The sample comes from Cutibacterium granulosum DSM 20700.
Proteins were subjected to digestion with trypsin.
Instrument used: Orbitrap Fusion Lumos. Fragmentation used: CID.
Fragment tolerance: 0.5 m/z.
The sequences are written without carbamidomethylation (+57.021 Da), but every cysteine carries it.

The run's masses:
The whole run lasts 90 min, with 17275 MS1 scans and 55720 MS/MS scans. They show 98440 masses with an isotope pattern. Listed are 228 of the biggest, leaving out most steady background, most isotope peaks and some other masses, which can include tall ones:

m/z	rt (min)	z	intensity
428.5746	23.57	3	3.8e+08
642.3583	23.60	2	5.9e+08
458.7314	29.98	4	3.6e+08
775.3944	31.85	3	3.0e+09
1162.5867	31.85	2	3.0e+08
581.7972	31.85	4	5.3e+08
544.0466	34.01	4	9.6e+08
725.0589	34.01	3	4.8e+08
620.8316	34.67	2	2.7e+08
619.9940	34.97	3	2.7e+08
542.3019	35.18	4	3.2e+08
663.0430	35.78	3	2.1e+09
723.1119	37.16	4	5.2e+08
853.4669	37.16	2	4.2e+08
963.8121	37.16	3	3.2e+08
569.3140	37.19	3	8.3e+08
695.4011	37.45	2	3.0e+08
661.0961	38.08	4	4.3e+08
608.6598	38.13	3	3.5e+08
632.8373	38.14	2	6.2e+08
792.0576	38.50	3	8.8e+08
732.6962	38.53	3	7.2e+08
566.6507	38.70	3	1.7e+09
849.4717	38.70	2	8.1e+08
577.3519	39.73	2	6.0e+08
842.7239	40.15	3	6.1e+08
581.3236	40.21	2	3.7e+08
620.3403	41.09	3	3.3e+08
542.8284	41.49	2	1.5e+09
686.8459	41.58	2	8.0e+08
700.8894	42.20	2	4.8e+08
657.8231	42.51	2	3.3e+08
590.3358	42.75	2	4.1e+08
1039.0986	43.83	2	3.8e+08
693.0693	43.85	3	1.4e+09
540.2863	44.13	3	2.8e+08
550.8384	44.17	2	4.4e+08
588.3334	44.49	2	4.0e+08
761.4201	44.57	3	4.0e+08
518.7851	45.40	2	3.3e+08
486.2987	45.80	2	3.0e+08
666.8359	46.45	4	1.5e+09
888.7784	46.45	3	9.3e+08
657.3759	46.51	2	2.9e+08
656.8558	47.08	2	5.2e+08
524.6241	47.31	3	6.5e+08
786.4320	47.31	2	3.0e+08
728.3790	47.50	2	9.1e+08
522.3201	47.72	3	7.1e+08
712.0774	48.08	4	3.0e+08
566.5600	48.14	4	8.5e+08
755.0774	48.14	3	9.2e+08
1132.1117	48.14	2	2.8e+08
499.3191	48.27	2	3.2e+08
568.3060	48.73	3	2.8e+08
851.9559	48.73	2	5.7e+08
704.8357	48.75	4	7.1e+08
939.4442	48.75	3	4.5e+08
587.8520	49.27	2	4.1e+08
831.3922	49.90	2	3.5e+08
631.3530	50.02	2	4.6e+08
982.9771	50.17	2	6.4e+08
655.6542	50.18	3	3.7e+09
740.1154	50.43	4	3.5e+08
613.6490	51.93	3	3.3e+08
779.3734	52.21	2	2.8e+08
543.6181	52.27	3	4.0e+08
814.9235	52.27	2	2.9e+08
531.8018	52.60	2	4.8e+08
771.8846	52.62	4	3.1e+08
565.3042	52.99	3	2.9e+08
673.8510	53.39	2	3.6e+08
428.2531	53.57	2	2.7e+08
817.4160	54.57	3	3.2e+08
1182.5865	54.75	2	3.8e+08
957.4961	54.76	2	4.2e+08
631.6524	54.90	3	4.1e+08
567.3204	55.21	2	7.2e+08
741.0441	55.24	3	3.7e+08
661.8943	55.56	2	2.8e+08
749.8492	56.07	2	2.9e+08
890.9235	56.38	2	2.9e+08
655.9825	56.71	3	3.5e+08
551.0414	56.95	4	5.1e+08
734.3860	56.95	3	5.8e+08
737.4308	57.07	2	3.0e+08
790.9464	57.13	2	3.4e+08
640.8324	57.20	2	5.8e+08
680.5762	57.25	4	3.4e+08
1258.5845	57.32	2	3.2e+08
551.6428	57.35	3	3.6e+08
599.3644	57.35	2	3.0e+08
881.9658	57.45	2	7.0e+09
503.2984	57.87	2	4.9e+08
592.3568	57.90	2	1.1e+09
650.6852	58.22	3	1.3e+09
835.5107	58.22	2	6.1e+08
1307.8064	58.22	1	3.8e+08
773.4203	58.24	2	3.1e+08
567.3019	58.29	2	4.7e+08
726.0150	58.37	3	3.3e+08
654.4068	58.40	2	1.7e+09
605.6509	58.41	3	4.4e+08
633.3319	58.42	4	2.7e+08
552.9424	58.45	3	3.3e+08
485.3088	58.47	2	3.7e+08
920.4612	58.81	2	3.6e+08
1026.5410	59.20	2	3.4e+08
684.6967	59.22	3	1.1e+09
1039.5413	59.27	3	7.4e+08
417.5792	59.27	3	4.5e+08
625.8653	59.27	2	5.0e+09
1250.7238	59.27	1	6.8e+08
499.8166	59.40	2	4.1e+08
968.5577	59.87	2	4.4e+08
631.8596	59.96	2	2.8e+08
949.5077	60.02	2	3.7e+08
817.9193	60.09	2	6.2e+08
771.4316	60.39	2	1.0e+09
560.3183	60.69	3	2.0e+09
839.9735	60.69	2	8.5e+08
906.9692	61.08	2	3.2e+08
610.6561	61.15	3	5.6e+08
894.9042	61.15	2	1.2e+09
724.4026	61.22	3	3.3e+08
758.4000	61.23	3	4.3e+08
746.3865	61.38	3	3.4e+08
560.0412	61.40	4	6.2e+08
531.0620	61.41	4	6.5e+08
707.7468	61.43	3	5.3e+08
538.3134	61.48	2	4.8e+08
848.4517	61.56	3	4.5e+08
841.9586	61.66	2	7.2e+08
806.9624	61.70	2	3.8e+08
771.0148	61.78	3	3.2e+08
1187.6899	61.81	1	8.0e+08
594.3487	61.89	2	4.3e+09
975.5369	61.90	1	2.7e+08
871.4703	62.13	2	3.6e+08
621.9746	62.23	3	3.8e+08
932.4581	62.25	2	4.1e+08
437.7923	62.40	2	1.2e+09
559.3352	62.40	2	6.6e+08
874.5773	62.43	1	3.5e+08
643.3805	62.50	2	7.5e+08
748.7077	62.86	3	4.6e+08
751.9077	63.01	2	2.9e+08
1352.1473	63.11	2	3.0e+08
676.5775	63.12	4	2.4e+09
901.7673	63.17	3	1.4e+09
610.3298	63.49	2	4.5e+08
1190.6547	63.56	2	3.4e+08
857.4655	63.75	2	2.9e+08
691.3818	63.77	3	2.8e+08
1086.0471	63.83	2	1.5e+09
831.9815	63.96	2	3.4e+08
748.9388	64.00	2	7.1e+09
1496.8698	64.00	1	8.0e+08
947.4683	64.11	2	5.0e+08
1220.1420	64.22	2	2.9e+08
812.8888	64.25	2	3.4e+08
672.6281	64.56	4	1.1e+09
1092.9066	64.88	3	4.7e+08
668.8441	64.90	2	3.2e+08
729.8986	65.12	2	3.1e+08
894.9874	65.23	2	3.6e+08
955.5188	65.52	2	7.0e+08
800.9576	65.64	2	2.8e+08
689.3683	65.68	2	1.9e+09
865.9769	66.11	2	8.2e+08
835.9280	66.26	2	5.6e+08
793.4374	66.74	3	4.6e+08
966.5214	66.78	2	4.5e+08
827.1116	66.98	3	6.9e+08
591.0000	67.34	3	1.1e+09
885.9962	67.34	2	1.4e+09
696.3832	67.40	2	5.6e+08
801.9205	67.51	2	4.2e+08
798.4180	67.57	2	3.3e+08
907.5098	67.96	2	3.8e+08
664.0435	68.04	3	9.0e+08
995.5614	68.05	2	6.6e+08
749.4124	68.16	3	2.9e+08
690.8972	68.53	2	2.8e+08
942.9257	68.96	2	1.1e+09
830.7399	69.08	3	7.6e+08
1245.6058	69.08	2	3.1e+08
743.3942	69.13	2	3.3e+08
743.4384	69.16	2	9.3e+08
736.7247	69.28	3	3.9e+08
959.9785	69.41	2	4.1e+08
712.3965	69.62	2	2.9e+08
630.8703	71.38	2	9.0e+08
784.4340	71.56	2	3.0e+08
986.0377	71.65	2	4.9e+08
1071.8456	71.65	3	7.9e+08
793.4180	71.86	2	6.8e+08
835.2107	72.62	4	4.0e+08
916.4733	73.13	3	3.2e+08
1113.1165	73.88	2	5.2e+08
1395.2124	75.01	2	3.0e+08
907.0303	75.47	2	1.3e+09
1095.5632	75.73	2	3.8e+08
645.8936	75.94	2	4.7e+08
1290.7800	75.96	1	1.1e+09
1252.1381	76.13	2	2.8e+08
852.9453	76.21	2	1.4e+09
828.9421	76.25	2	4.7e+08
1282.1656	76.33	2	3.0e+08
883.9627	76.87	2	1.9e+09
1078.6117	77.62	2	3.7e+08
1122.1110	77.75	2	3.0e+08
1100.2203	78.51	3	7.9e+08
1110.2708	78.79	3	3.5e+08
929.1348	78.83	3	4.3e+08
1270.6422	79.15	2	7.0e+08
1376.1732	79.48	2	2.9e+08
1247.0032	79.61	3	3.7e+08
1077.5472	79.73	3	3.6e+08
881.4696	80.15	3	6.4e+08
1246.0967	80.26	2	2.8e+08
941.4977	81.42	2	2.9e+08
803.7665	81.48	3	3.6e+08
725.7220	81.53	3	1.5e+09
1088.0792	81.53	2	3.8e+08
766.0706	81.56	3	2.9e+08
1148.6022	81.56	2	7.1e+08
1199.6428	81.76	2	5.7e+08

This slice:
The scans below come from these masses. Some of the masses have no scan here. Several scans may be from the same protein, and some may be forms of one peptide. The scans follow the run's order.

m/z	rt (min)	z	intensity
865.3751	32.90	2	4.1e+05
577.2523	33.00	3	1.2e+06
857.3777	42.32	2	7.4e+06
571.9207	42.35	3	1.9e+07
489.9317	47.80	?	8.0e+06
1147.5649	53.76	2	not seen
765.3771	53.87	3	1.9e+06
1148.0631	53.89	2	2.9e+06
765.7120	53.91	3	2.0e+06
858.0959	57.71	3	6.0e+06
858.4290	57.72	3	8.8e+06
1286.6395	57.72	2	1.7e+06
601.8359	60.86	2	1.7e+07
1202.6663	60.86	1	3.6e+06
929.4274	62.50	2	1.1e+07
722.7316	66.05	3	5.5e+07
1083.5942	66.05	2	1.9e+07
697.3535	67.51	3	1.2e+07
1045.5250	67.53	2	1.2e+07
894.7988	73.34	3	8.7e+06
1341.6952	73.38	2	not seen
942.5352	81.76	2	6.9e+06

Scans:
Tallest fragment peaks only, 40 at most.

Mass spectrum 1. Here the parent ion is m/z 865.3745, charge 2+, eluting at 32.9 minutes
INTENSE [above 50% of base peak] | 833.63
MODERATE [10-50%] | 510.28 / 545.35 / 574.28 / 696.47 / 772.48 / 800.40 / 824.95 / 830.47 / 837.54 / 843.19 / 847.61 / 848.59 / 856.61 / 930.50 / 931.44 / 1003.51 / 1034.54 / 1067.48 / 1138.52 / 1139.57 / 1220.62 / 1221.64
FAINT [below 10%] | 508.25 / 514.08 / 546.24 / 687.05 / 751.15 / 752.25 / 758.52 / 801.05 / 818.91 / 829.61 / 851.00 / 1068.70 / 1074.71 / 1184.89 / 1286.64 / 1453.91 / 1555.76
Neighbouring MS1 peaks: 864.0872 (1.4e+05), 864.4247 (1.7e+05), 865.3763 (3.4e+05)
Assigned peaks:
- 510.28: y4
- 574.28: b7-H2O
- 687.05: y11++
- 696.47: y5
- 751.15: y13++
- 772.48: a9
- 800.40: b9
- 843.19: y6
- 856.61: precursor-H2O++
- 930.50: y7
- 931.44: y7 iso1
- 1034.54: b11
- 1067.48: y8
- 1138.52: y9
- 1139.57: y9 iso1
- 1220.62: b12
- 1555.76: b15
Assignment: ASAAGSFAHSM(+15.99)WGYDR (prob. 99%)
Protein: Adhesin (H641_01903, U1GMJ2)

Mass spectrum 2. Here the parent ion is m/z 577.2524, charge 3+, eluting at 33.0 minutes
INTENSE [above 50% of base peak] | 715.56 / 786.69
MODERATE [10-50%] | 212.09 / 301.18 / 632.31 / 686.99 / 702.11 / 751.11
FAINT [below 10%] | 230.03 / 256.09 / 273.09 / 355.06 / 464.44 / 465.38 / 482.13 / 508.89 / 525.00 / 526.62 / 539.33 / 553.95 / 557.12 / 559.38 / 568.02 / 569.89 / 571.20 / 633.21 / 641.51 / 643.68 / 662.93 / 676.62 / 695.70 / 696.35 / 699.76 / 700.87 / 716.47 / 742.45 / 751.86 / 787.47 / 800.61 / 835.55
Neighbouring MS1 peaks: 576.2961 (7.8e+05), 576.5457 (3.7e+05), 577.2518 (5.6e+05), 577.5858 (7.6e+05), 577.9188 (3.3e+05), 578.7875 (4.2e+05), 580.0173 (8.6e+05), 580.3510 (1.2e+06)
Same neutral mass as scan 1, in a different charge state and at about the same time. The peaks in common include scan 1's y5, y11++ and y13++.
Assigned peaks:
- 212.09: b3-H2O
- 230.03: b3
- 301.18: b4
- 569.89: y9++
- 571.20: precursor-H2O+++
- 643.68: y10++
- 686.99: y11++
- 696.35: y5
- 715.56: y12++
- 751.11: y13++
- 786.69: y14++
Assignment: ASAAGSFAHSM(+15.99)WGYDR (prob. 99%)
Protein: Adhesin (H641_01903, U1GMJ2)

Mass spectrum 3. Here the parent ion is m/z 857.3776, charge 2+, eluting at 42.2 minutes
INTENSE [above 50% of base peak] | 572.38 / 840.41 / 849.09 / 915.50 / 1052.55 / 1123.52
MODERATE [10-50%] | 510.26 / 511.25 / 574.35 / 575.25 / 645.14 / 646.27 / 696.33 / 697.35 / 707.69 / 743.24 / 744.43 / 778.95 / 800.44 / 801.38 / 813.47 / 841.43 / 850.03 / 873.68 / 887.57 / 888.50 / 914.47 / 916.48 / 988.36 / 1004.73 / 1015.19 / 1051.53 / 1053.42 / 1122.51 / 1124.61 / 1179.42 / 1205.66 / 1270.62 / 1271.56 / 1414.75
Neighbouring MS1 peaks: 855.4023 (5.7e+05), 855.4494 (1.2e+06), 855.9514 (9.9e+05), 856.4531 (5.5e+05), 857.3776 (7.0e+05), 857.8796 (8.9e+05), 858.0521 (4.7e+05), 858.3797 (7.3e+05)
Against scan 1, this peptide measures about 15.99 Da lighter. Shared peaks include scan 1's b9, y4 and y5. Moved by the same mass: scan 1's y7 to 914.47, y8 to 1051.53, y9 to 1122.51.
Assigned peaks:
- 510.26: y4
- 511.25: y4 iso1
- 574.35: b7-H2O
- 696.33: y5
- 707.69: y12++
- 800.44: b9
- 887.57: b10
- 914.47: y7
- 1051.53: y8
- 1122.51: y9
Assignment: ASAAGSFAHSMWGYDR (prob. 99%)
Protein: Adhesin (H641_01903, U1GMJ2)

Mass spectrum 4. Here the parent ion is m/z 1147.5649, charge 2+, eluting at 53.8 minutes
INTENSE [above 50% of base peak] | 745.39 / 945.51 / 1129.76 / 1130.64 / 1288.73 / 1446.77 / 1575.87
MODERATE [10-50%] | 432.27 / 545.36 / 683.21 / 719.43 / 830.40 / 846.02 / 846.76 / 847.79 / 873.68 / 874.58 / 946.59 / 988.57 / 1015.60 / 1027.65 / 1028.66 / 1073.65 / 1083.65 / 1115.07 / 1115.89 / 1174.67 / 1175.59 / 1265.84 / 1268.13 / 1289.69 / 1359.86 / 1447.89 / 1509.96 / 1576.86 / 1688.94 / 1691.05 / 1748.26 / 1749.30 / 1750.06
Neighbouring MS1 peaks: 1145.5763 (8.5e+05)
Assigned peaks:
- 432.27: y4
- 545.36: y5
- 719.43: b7
- 745.39: y7
- 830.40: b8-H2O
- 874.58: y8
- 945.51: y9
- 946.59: y9 iso1
- 988.57: b10-H2O
- 1073.65: y10
- 1174.67: y11
- 1175.59: y11 iso1
- 1288.73: y12
- 1289.69: y12 iso1
- 1359.86: y13
- 1446.77: y14
- 1447.89: y14 iso1
- 1575.87: y15
- 1576.86: y15 iso1
- 1688.94: y16
- 1750.06: b17
Assignment: TQSTSTIESANTQAESIIADAR (prob. 99%)
Protein: Adhesin (H641_01903, U1GMJ2)

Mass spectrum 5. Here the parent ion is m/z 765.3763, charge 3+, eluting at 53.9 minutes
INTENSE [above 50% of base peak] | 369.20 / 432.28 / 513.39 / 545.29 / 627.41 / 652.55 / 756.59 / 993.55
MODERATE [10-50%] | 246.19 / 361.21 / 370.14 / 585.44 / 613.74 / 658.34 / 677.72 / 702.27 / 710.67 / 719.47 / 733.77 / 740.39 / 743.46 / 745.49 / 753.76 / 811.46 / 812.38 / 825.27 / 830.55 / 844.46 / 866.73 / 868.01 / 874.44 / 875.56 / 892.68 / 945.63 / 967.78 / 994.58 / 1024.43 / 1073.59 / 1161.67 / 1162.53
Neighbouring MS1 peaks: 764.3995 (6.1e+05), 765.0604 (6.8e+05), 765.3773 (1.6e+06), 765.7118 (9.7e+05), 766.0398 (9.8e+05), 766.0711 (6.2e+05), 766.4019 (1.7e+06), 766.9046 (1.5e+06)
The same neutral mass as scan 4, in a different charge state and at about the same time. Shared peaks include scan 4's b7, y4, y5, y7, y8, y9 and y10.
Assigned peaks:
- 246.19: y2
- 361.21: y3
- 432.28: y4
- 545.29: y5
- 658.34: y6
- 710.67: b14++
- 719.47: b7
- 745.49: y7
- 866.73: b17-H2O++
- 874.44: y8
- 945.63: y9
- 967.78: b19++
- 1073.59: y10
Assignment: TQSTSTIESANTQAESIIADAR (prob. 99%)
Protein: Adhesin (H641_01903, U1GMJ2)

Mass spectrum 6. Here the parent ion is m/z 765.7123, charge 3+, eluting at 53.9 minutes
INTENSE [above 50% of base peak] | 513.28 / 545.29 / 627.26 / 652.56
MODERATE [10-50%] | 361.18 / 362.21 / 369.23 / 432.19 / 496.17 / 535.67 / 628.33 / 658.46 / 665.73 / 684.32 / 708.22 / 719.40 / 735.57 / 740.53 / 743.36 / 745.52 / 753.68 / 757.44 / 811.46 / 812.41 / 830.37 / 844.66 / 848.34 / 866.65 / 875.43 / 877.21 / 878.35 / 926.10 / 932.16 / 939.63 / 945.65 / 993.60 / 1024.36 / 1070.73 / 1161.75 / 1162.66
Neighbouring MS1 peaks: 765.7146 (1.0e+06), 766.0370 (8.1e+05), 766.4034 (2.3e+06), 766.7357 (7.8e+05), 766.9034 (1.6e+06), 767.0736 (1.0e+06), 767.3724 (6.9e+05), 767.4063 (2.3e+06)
Assigned peaks:
- 361.18: y3
- 432.19: y4
- 545.29: y5
- 658.46: y6
- 719.40: b7
- 745.52: y7
- 830.37: b8-H2O
- 848.34: b8
- 866.65: b17-H2O++
- 875.43: b17++
- 932.16: b18++
Assignment: TQSTSTIESANTQAESIIADAR selected as M+1 (prob. 90%)
Protein: Adhesin (H641_01903, U1GMJ2)

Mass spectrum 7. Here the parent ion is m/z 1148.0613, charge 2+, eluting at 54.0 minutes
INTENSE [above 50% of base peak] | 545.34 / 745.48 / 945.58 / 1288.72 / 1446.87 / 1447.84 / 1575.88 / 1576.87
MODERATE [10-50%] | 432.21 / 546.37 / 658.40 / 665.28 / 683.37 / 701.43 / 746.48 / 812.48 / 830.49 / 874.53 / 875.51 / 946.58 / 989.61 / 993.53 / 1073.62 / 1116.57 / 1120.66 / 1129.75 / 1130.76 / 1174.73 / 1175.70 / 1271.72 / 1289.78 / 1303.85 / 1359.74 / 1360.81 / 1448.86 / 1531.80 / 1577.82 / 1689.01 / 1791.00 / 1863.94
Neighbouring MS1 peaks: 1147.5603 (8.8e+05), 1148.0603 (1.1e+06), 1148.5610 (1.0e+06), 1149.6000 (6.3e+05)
Assigned peaks:
- 432.21: y4
- 545.34: y5
- 546.37: y5 iso1
- 658.40: y6
- 701.43: b7-H2O
- 745.48: y7
- 746.48: y7 iso1
- 830.49: b8-H2O
- 874.53: y8
- 945.58: y9
- 946.58: y9 iso1
- 989.61: y19++ or b10-NH3
- 1073.62: y10
- 1120.66: b11
- 1174.73: y11
- 1175.70: y11 iso1
- 1271.72: y12-NH3
- 1288.72: y12
- 1289.78: y12 iso1
- 1359.74: y13
- 1446.87: y14
- 1531.80: b15-H2O
- 1575.88: y15
- 1576.87: y15 iso1
- 1689.01: y16
Assignment: TQSTSTIESANTQAESIIADAR selected as M+1 (prob. 99%)
Protein: Adhesin (H641_01903, U1GMJ2)

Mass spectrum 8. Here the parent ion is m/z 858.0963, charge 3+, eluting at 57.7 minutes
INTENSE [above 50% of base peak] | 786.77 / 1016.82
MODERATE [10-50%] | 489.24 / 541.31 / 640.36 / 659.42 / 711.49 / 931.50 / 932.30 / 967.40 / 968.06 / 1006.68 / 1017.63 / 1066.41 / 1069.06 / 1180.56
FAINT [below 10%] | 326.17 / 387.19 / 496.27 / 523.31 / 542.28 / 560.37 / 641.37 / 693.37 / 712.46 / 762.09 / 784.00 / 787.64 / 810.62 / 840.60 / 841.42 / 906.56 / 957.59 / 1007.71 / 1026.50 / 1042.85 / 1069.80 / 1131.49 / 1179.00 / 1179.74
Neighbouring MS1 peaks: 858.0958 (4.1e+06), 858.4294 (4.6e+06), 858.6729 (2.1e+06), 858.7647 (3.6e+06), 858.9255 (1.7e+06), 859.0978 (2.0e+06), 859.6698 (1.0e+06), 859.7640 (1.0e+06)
Assigned peaks:
- 489.24: y4
- 523.31: b6-H2O
- 541.31: b6
- 560.37: y5
- 640.36: b7
- 659.42: y6
- 693.37: b8-H2O
- 711.49: b8
- 712.46: b8 iso1
- 762.09: b15++
- 786.77: y21+++
- 931.50: y16++
- 957.59: b18++
- 967.40: y17++
- 1016.82: y18++
- 1042.85: b20++
- 1066.41: y19++
Assignment: SGAPEVVAPVYSHVEYDIVAGEQR (prob. 90%)
Protein: Pantothenate kinase (coaA, U1GDE4)

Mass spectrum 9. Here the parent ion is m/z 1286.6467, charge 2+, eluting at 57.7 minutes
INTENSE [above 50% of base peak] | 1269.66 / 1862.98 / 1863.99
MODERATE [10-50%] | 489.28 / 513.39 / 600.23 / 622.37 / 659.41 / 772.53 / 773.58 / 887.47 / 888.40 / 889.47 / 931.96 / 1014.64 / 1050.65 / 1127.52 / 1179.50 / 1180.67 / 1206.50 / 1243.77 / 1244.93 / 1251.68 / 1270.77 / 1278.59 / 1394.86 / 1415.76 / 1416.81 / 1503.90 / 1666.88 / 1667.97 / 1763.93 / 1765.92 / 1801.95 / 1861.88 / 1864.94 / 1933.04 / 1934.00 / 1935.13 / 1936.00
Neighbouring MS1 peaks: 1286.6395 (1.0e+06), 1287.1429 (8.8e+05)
Assigned peaks:
- 489.28: y4
- 513.39: a6
- 622.37: b7-H2O
- 659.41: y6
- 772.53: y7
- 773.58: y7 iso1
- 887.47: y8
- 1050.65: y9
- 1179.50: y10
- 1278.59: y11
- 1415.76: y12
- 1416.81: y12 iso1
- 1667.97: b16-H2O
- 1861.88: y16
- 1933.04: y17
Assignment: SGAPEVVAPVYSHVEYDIVAGEQR (prob. 90%)
Protein: Pantothenate kinase (coaA, U1GDE4)

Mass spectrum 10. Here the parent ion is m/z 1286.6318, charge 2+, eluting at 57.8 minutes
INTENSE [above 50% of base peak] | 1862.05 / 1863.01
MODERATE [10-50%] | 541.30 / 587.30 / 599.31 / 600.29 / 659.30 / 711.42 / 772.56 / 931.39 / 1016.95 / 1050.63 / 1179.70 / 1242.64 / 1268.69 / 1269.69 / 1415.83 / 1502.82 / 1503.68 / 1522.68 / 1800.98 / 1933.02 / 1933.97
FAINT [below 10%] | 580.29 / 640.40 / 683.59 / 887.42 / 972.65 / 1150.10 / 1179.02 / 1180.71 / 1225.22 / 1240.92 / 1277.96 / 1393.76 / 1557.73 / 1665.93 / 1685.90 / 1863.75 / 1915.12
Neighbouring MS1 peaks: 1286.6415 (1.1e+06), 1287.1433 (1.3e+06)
The same neutral mass as scan 8, at another charge and at about the same time. The peaks in common include that scan's b6, b7, b8, y6 and y18++.
Assigned peaks:
- 541.30: b6
- 640.40: b7
- 659.30: y6
- 683.59: a8
- 711.42: b8
- 772.56: y7
- 887.42: y8
- 1016.95: y18++
- 1050.63: y9
- 1179.70: y10
- 1180.71: y10 iso1
- 1277.96: precursor-H2O++
- 1393.76: b14
- 1415.83: y12
- 1502.82: y13
- 1503.68: y13 iso1
- 1665.93: y14
- 1685.90: b16
- 1800.98: b17
- 1862.05: y16
- 1863.01: y16 iso1
- 1915.12: y17-H2O
- 1933.02: y17
- 1933.97: y17 iso1
Assignment: SGAPEVVAPVYSHVEYDIVAGEQR (prob. 90%)
Protein: Pantothenate kinase (coaA, U1GDE4)

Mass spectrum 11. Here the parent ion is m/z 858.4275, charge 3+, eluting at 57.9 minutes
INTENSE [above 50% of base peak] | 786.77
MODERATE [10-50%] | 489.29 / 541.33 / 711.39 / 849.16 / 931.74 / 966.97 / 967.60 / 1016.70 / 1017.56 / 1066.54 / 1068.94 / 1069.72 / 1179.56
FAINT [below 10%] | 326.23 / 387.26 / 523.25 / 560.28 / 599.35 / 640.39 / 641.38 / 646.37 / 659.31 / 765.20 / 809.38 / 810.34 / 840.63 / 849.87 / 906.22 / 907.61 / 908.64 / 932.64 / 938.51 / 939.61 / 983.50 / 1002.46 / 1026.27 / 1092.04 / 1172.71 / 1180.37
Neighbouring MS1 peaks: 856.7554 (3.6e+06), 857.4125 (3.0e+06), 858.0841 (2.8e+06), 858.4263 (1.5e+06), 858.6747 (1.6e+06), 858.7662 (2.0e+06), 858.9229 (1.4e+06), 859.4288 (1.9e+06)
Assigned peaks:
- 489.29: y4
- 523.25: b6-H2O
- 541.33: b6
- 560.28: y5
- 640.39: b7
- 659.31: y6
- 711.39: b8
- 786.77: y21+++
- 907.61: b10
- 931.74: y16++
- 966.97: y17++
- 1016.70: y18++
- 1066.54: y19++
- 1179.56: y10
- 1180.37: y10 iso1
Assignment: SGAPEVVAPVYSHVEYDIVAGEQR selected as M+1 (prob. 90%)
Protein: Pantothenate kinase (coaA, U1GDE4)

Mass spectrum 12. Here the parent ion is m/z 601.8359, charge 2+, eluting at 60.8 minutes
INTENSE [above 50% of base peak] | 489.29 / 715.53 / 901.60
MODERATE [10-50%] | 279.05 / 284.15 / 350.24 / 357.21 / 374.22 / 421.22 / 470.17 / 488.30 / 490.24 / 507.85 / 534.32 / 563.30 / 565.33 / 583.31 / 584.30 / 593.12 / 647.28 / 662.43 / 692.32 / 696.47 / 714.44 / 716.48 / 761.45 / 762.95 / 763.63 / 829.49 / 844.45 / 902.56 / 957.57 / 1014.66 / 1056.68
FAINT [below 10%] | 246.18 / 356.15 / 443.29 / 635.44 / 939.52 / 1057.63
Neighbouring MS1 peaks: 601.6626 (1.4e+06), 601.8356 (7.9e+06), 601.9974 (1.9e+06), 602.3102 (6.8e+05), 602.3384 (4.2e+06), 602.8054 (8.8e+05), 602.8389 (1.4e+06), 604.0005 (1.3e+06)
Assigned peaks:
- 246.18: y2
- 284.15: b3-H2O
- 357.21: y3-NH3
- 374.22: y3
- 488.30: b5
- 489.29: y4
- 490.24: y4 iso1
- 507.85: y9++
- 583.31: b6-H2O
- 584.30: b6-H2O iso1
- 593.12: precursor-H2O++
- 696.47: b7-H2O
- 714.44: b7
- 715.53: y6
- 716.48: y6 iso1
- 829.49: b8
- 844.45: y7
- 901.60: y8
- 902.56: y8 iso1
- 939.52: b9-H2O
- 957.57: b9
- 1014.66: y9
- 1056.68: b10
- 1057.63: b10 iso1
Assignment: STLGELLDQVK (prob. 99%)
Protein: Adhesin (H641_01903, U1GMJ2)

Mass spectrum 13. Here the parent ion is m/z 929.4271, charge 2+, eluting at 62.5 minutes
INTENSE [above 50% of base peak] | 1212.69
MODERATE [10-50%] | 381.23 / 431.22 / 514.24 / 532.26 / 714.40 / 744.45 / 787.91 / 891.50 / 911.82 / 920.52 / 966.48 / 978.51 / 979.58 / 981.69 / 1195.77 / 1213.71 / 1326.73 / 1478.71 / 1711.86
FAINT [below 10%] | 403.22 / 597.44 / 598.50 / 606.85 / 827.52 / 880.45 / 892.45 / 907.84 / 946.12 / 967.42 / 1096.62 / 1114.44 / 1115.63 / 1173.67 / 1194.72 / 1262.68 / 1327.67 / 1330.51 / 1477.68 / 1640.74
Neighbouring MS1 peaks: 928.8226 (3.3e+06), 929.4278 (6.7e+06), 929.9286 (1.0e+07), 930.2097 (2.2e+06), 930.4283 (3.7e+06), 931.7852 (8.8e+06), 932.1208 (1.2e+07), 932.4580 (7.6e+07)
Assigned peaks:
- 381.23: y3
- 403.22: a4
- 431.22: b4
- 514.24: b5-H2O
- 532.26: b5
- 597.44: y5
- 606.85: y10++
- 714.40: y12++
- 744.45: y6
- 787.91: y13++
- 880.45: b8
- 891.50: y7
- 920.52: precursor-H2O++
- 978.51: y8
- 979.58: y8 iso1
- 1096.62: b10-H2O
- 1114.44: b10
- 1115.63: y9
- 1212.69: y10
- 1213.71: y10 iso1
- 1326.73: y11
- 1327.67: y11 iso1
- 1330.51: b12-H2O
- 1477.68: b13
- 1640.74: b14
- 1711.86: b15
Assignment: (-17.03)-QTAFTNPHSFFSEYAK (prob. 99%)
Protein: Pantothenate kinase (coaA, U1GDE4)

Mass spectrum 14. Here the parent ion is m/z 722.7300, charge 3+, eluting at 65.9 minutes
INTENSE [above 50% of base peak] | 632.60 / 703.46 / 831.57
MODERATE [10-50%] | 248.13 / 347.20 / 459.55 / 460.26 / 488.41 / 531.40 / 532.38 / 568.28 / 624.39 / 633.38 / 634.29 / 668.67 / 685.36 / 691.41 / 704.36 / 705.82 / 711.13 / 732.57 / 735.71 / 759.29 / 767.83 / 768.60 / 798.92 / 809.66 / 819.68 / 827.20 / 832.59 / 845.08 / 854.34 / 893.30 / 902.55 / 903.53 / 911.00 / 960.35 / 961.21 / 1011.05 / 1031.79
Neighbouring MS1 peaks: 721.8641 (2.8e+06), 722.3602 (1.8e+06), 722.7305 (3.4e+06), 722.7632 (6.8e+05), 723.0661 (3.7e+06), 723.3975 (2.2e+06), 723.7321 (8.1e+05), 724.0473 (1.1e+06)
Assigned peaks:
- 248.13: y2
- 347.20: y3
- 460.26: y4
- 531.40: y5
- 532.38: y5 iso1
- 568.28: b12++
- 632.60: y6
- 668.67: b14++
- 703.46: y7
- 704.36: y7 iso1
- 732.57: b15++
- 767.83: b16++
- 809.66: b17-H2O++
- 831.57: y8
- 832.59: y8 iso1
- 845.08: b18-H2O++
- 854.34: b18++
- 902.55: y9
- 903.53: y9 iso1
- 960.35: b20++
- 1031.79: y10
Assignment: LGEHATGLLTAAEAQATALVTK (prob. 90%)
Protein: Adhesin (H641_01903, U1GMJ2)

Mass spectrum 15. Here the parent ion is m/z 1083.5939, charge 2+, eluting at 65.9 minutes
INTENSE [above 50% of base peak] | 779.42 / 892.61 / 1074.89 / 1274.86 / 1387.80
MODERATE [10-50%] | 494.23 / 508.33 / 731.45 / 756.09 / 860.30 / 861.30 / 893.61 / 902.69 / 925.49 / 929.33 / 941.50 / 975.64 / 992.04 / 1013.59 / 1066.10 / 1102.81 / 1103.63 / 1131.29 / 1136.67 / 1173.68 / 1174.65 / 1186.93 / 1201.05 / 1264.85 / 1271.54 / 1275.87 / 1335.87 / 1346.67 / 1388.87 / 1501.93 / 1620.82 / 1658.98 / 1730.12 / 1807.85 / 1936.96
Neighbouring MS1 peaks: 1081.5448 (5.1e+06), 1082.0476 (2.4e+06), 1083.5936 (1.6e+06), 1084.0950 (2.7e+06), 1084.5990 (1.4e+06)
Assigned peaks:
- 508.33: b5
- 779.42: b8
- 892.61: b9
- 893.61: b9 iso1
- 902.69: y9
- 975.64: b10-H2O
- 1013.59: y10-H2O
- 1074.89: precursor-H2O++
- 1102.81: y11
- 1103.63: y11 iso1
- 1173.68: y12
- 1174.65: y12 iso1
- 1264.85: b13
- 1274.86: y13
- 1275.87: y13 iso1
- 1335.87: b14
- 1387.80: y14
- 1388.87: y14 iso1
- 1658.98: y17
- 1730.12: y18
Assignment: LGEHATGLLTAAEAQATALVTK (prob. 90%)
Protein: Adhesin (H641_01903, U1GMJ2)

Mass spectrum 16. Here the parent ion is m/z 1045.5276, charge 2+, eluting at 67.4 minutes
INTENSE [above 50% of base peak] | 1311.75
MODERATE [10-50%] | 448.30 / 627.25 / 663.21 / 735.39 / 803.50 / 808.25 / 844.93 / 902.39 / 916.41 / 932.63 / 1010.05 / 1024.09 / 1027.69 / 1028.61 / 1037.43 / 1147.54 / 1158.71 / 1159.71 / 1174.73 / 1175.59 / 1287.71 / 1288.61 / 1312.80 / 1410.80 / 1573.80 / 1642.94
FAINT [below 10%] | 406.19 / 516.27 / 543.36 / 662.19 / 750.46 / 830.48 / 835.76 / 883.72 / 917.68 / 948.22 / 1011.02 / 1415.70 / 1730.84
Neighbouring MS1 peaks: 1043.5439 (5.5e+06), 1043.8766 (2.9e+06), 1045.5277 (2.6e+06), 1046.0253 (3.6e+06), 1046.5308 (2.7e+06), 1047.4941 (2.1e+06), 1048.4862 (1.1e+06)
Assigned peaks:
- 448.30: y4
- 662.19: b6-H2O
- 663.21: b6-NH3
- 803.50: y7
- 844.93: y14++
- 902.39: y15++
- 916.41: b8
- 932.63: y8
- 1027.69: y9-H2O or b9-H2O
- 1037.43: precursor-NH3++
- 1158.71: b10
- 1174.73: y10
- 1175.59: y10 iso1
- 1287.71: b11
- 1288.61: b11 iso1
- 1311.75: y11
- 1312.80: y11 iso1
- 1410.80: y12
- 1415.70: b12
- 1573.80: y13
- 1642.94: b14
Assignment: TSVDNYVHEIEQQVSTLK (prob. 99%)
Protein: Adhesin (H641_01903, U1GMJ2)

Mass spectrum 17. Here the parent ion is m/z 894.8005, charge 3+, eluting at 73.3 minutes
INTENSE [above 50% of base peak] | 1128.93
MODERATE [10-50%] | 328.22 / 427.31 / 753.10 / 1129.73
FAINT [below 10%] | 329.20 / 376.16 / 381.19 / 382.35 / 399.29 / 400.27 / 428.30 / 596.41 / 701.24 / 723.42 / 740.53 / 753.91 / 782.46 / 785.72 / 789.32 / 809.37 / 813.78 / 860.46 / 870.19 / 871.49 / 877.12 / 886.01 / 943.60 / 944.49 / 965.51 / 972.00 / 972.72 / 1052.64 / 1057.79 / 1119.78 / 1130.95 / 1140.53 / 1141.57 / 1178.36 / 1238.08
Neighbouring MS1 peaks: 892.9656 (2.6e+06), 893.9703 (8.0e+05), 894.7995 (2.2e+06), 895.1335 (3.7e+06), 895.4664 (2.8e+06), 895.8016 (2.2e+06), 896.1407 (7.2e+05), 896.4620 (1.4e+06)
Assigned peaks:
- 328.22: b3
- 427.31: b4
- 428.30: b4 iso1
- 753.10: y20+++
- 813.78: y14++
- 870.19: y15++
- 972.00: y17++
- 1057.79: b10
- 1119.78: y20-H2O++
- 1128.93: y20++
Assignment: VDLVPTDGFLYPNAVLEEHGILDR (prob. 90%)
Protein: Pantothenate kinase (coaA, U1GDE4)

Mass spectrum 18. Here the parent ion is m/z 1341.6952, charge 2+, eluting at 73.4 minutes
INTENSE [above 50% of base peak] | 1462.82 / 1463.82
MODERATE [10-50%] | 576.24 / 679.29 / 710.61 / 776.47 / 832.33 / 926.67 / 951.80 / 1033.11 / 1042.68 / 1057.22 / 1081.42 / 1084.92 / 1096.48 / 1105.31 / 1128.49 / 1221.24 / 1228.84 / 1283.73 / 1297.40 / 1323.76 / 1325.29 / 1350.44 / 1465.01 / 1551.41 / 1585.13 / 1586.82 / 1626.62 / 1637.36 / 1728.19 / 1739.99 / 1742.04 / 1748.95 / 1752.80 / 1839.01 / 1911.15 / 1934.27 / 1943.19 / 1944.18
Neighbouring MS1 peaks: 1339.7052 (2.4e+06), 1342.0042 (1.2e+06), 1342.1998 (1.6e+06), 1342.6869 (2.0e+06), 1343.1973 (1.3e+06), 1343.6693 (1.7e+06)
Assigned peaks:
- 710.61: y6
- 926.67: b9-H2O
- 1081.42: y9
- 1462.82: y13
- 1943.19: y17
- 1944.18: y17 iso1
Assignment: VDLVPTDGFLYPNAVLEEHGILDR (prob. 90%)
Protein: Pantothenate kinase (coaA, U1GDE4)

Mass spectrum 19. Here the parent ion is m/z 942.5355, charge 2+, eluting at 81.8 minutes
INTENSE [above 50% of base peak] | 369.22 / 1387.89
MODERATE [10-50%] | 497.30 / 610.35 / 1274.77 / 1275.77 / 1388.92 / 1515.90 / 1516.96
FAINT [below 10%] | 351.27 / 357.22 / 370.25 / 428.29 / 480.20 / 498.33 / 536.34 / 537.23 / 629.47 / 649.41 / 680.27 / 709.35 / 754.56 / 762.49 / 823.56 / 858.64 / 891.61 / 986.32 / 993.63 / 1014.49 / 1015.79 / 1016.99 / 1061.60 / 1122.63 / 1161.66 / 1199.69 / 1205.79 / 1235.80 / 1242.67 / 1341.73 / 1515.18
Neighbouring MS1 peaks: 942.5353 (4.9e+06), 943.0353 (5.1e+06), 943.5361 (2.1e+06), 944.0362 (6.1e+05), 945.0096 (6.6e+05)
Assigned peaks:
- 351.27: y3-H2O
- 369.22: y3
- 370.25: y3 iso1
- 480.20: y4-NH3
- 497.30: y4
- 498.33: y4 iso1
- 536.34: b5
- 610.35: y5
- 649.41: b6
- 709.35: y6
- 762.49: b7
- 823.56: y7
- 891.61: b8
- 993.63: y9
- 1061.60: b10
- 1122.63: y10
- 1235.80: y11
- 1274.77: b12
- 1275.77: b12 iso1
- 1387.89: b13
- 1388.92: b13 iso1
- 1515.90: b14
- 1516.96: b14 iso1
Assignment: (-17.03)-QPDVLIIEGLNVLQPPR (prob. 99%)
Protein: Pantothenate kinase (coaA, U1GDE4)

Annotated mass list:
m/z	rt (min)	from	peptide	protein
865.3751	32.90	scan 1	ASAAGSFAHSM(+15.99)WGYDR	Adhesin (U1GMJ2)
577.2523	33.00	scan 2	ASAAGSFAHSM(+15.99)WGYDR	Adhesin (U1GMJ2)
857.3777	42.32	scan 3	ASAAGSFAHSMWGYDR	Adhesin (U1GMJ2)
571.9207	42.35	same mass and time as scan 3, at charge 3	ASAAGSFAHSMWGYDR	Adhesin (U1GMJ2)
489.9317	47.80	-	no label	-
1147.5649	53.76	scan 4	TQSTSTIESANTQAESIIADAR	Adhesin (U1GMJ2)
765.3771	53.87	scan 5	TQSTSTIESANTQAESIIADAR	Adhesin (U1GMJ2)
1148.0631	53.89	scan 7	TQSTSTIESANTQAESIIADAR selected as M+1	Adhesin (U1GMJ2)
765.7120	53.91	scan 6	TQSTSTIESANTQAESIIADAR selected as M+1	Adhesin (U1GMJ2)
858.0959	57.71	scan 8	SGAPEVVAPVYSHVEYDIVAGEQR	coaA
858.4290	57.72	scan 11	SGAPEVVAPVYSHVEYDIVAGEQR selected as M+1	coaA
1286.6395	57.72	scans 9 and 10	SGAPEVVAPVYSHVEYDIVAGEQR	coaA
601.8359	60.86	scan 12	STLGELLDQVK	Adhesin (U1GMJ2)
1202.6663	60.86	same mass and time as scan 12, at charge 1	STLGELLDQVK	Adhesin (U1GMJ2)
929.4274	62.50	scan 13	(-17.03)-QTAFTNPHSFFSEYAK	coaA
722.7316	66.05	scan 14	LGEHATGLLTAAEAQATALVTK	Adhesin (U1GMJ2)
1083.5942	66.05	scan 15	LGEHATGLLTAAEAQATALVTK	Adhesin (U1GMJ2)
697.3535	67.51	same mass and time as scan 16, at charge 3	TSVDNYVHEIEQQVSTLK	Adhesin (U1GMJ2)
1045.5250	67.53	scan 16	TSVDNYVHEIEQQVSTLK	Adhesin (U1GMJ2)
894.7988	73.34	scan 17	VDLVPTDGFLYPNAVLEEHGILDR	coaA
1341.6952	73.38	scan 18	VDLVPTDGFLYPNAVLEEHGILDR	coaA
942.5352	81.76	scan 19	(-17.03)-QPDVLIIEGLNVLQPPR	coaA

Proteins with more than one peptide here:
- Scans 1, 2, 3, 4, 5, 6, 7, 12, 14, 15 and 16: 5 peptides of Adhesin (H641_01903, U1GMJ2). These scans cover residues 22-55, 80-101, 170-191 and 232-242 of its 414 residues.
- Scans 8, 9, 10, 11, 13, 17, 18 and 19: 4 peptides of Pantothenate kinase (coaA, U1GDE4). These scans cover residues 131-154, 175-198, 202-218 and 259-274 of its 327 residues.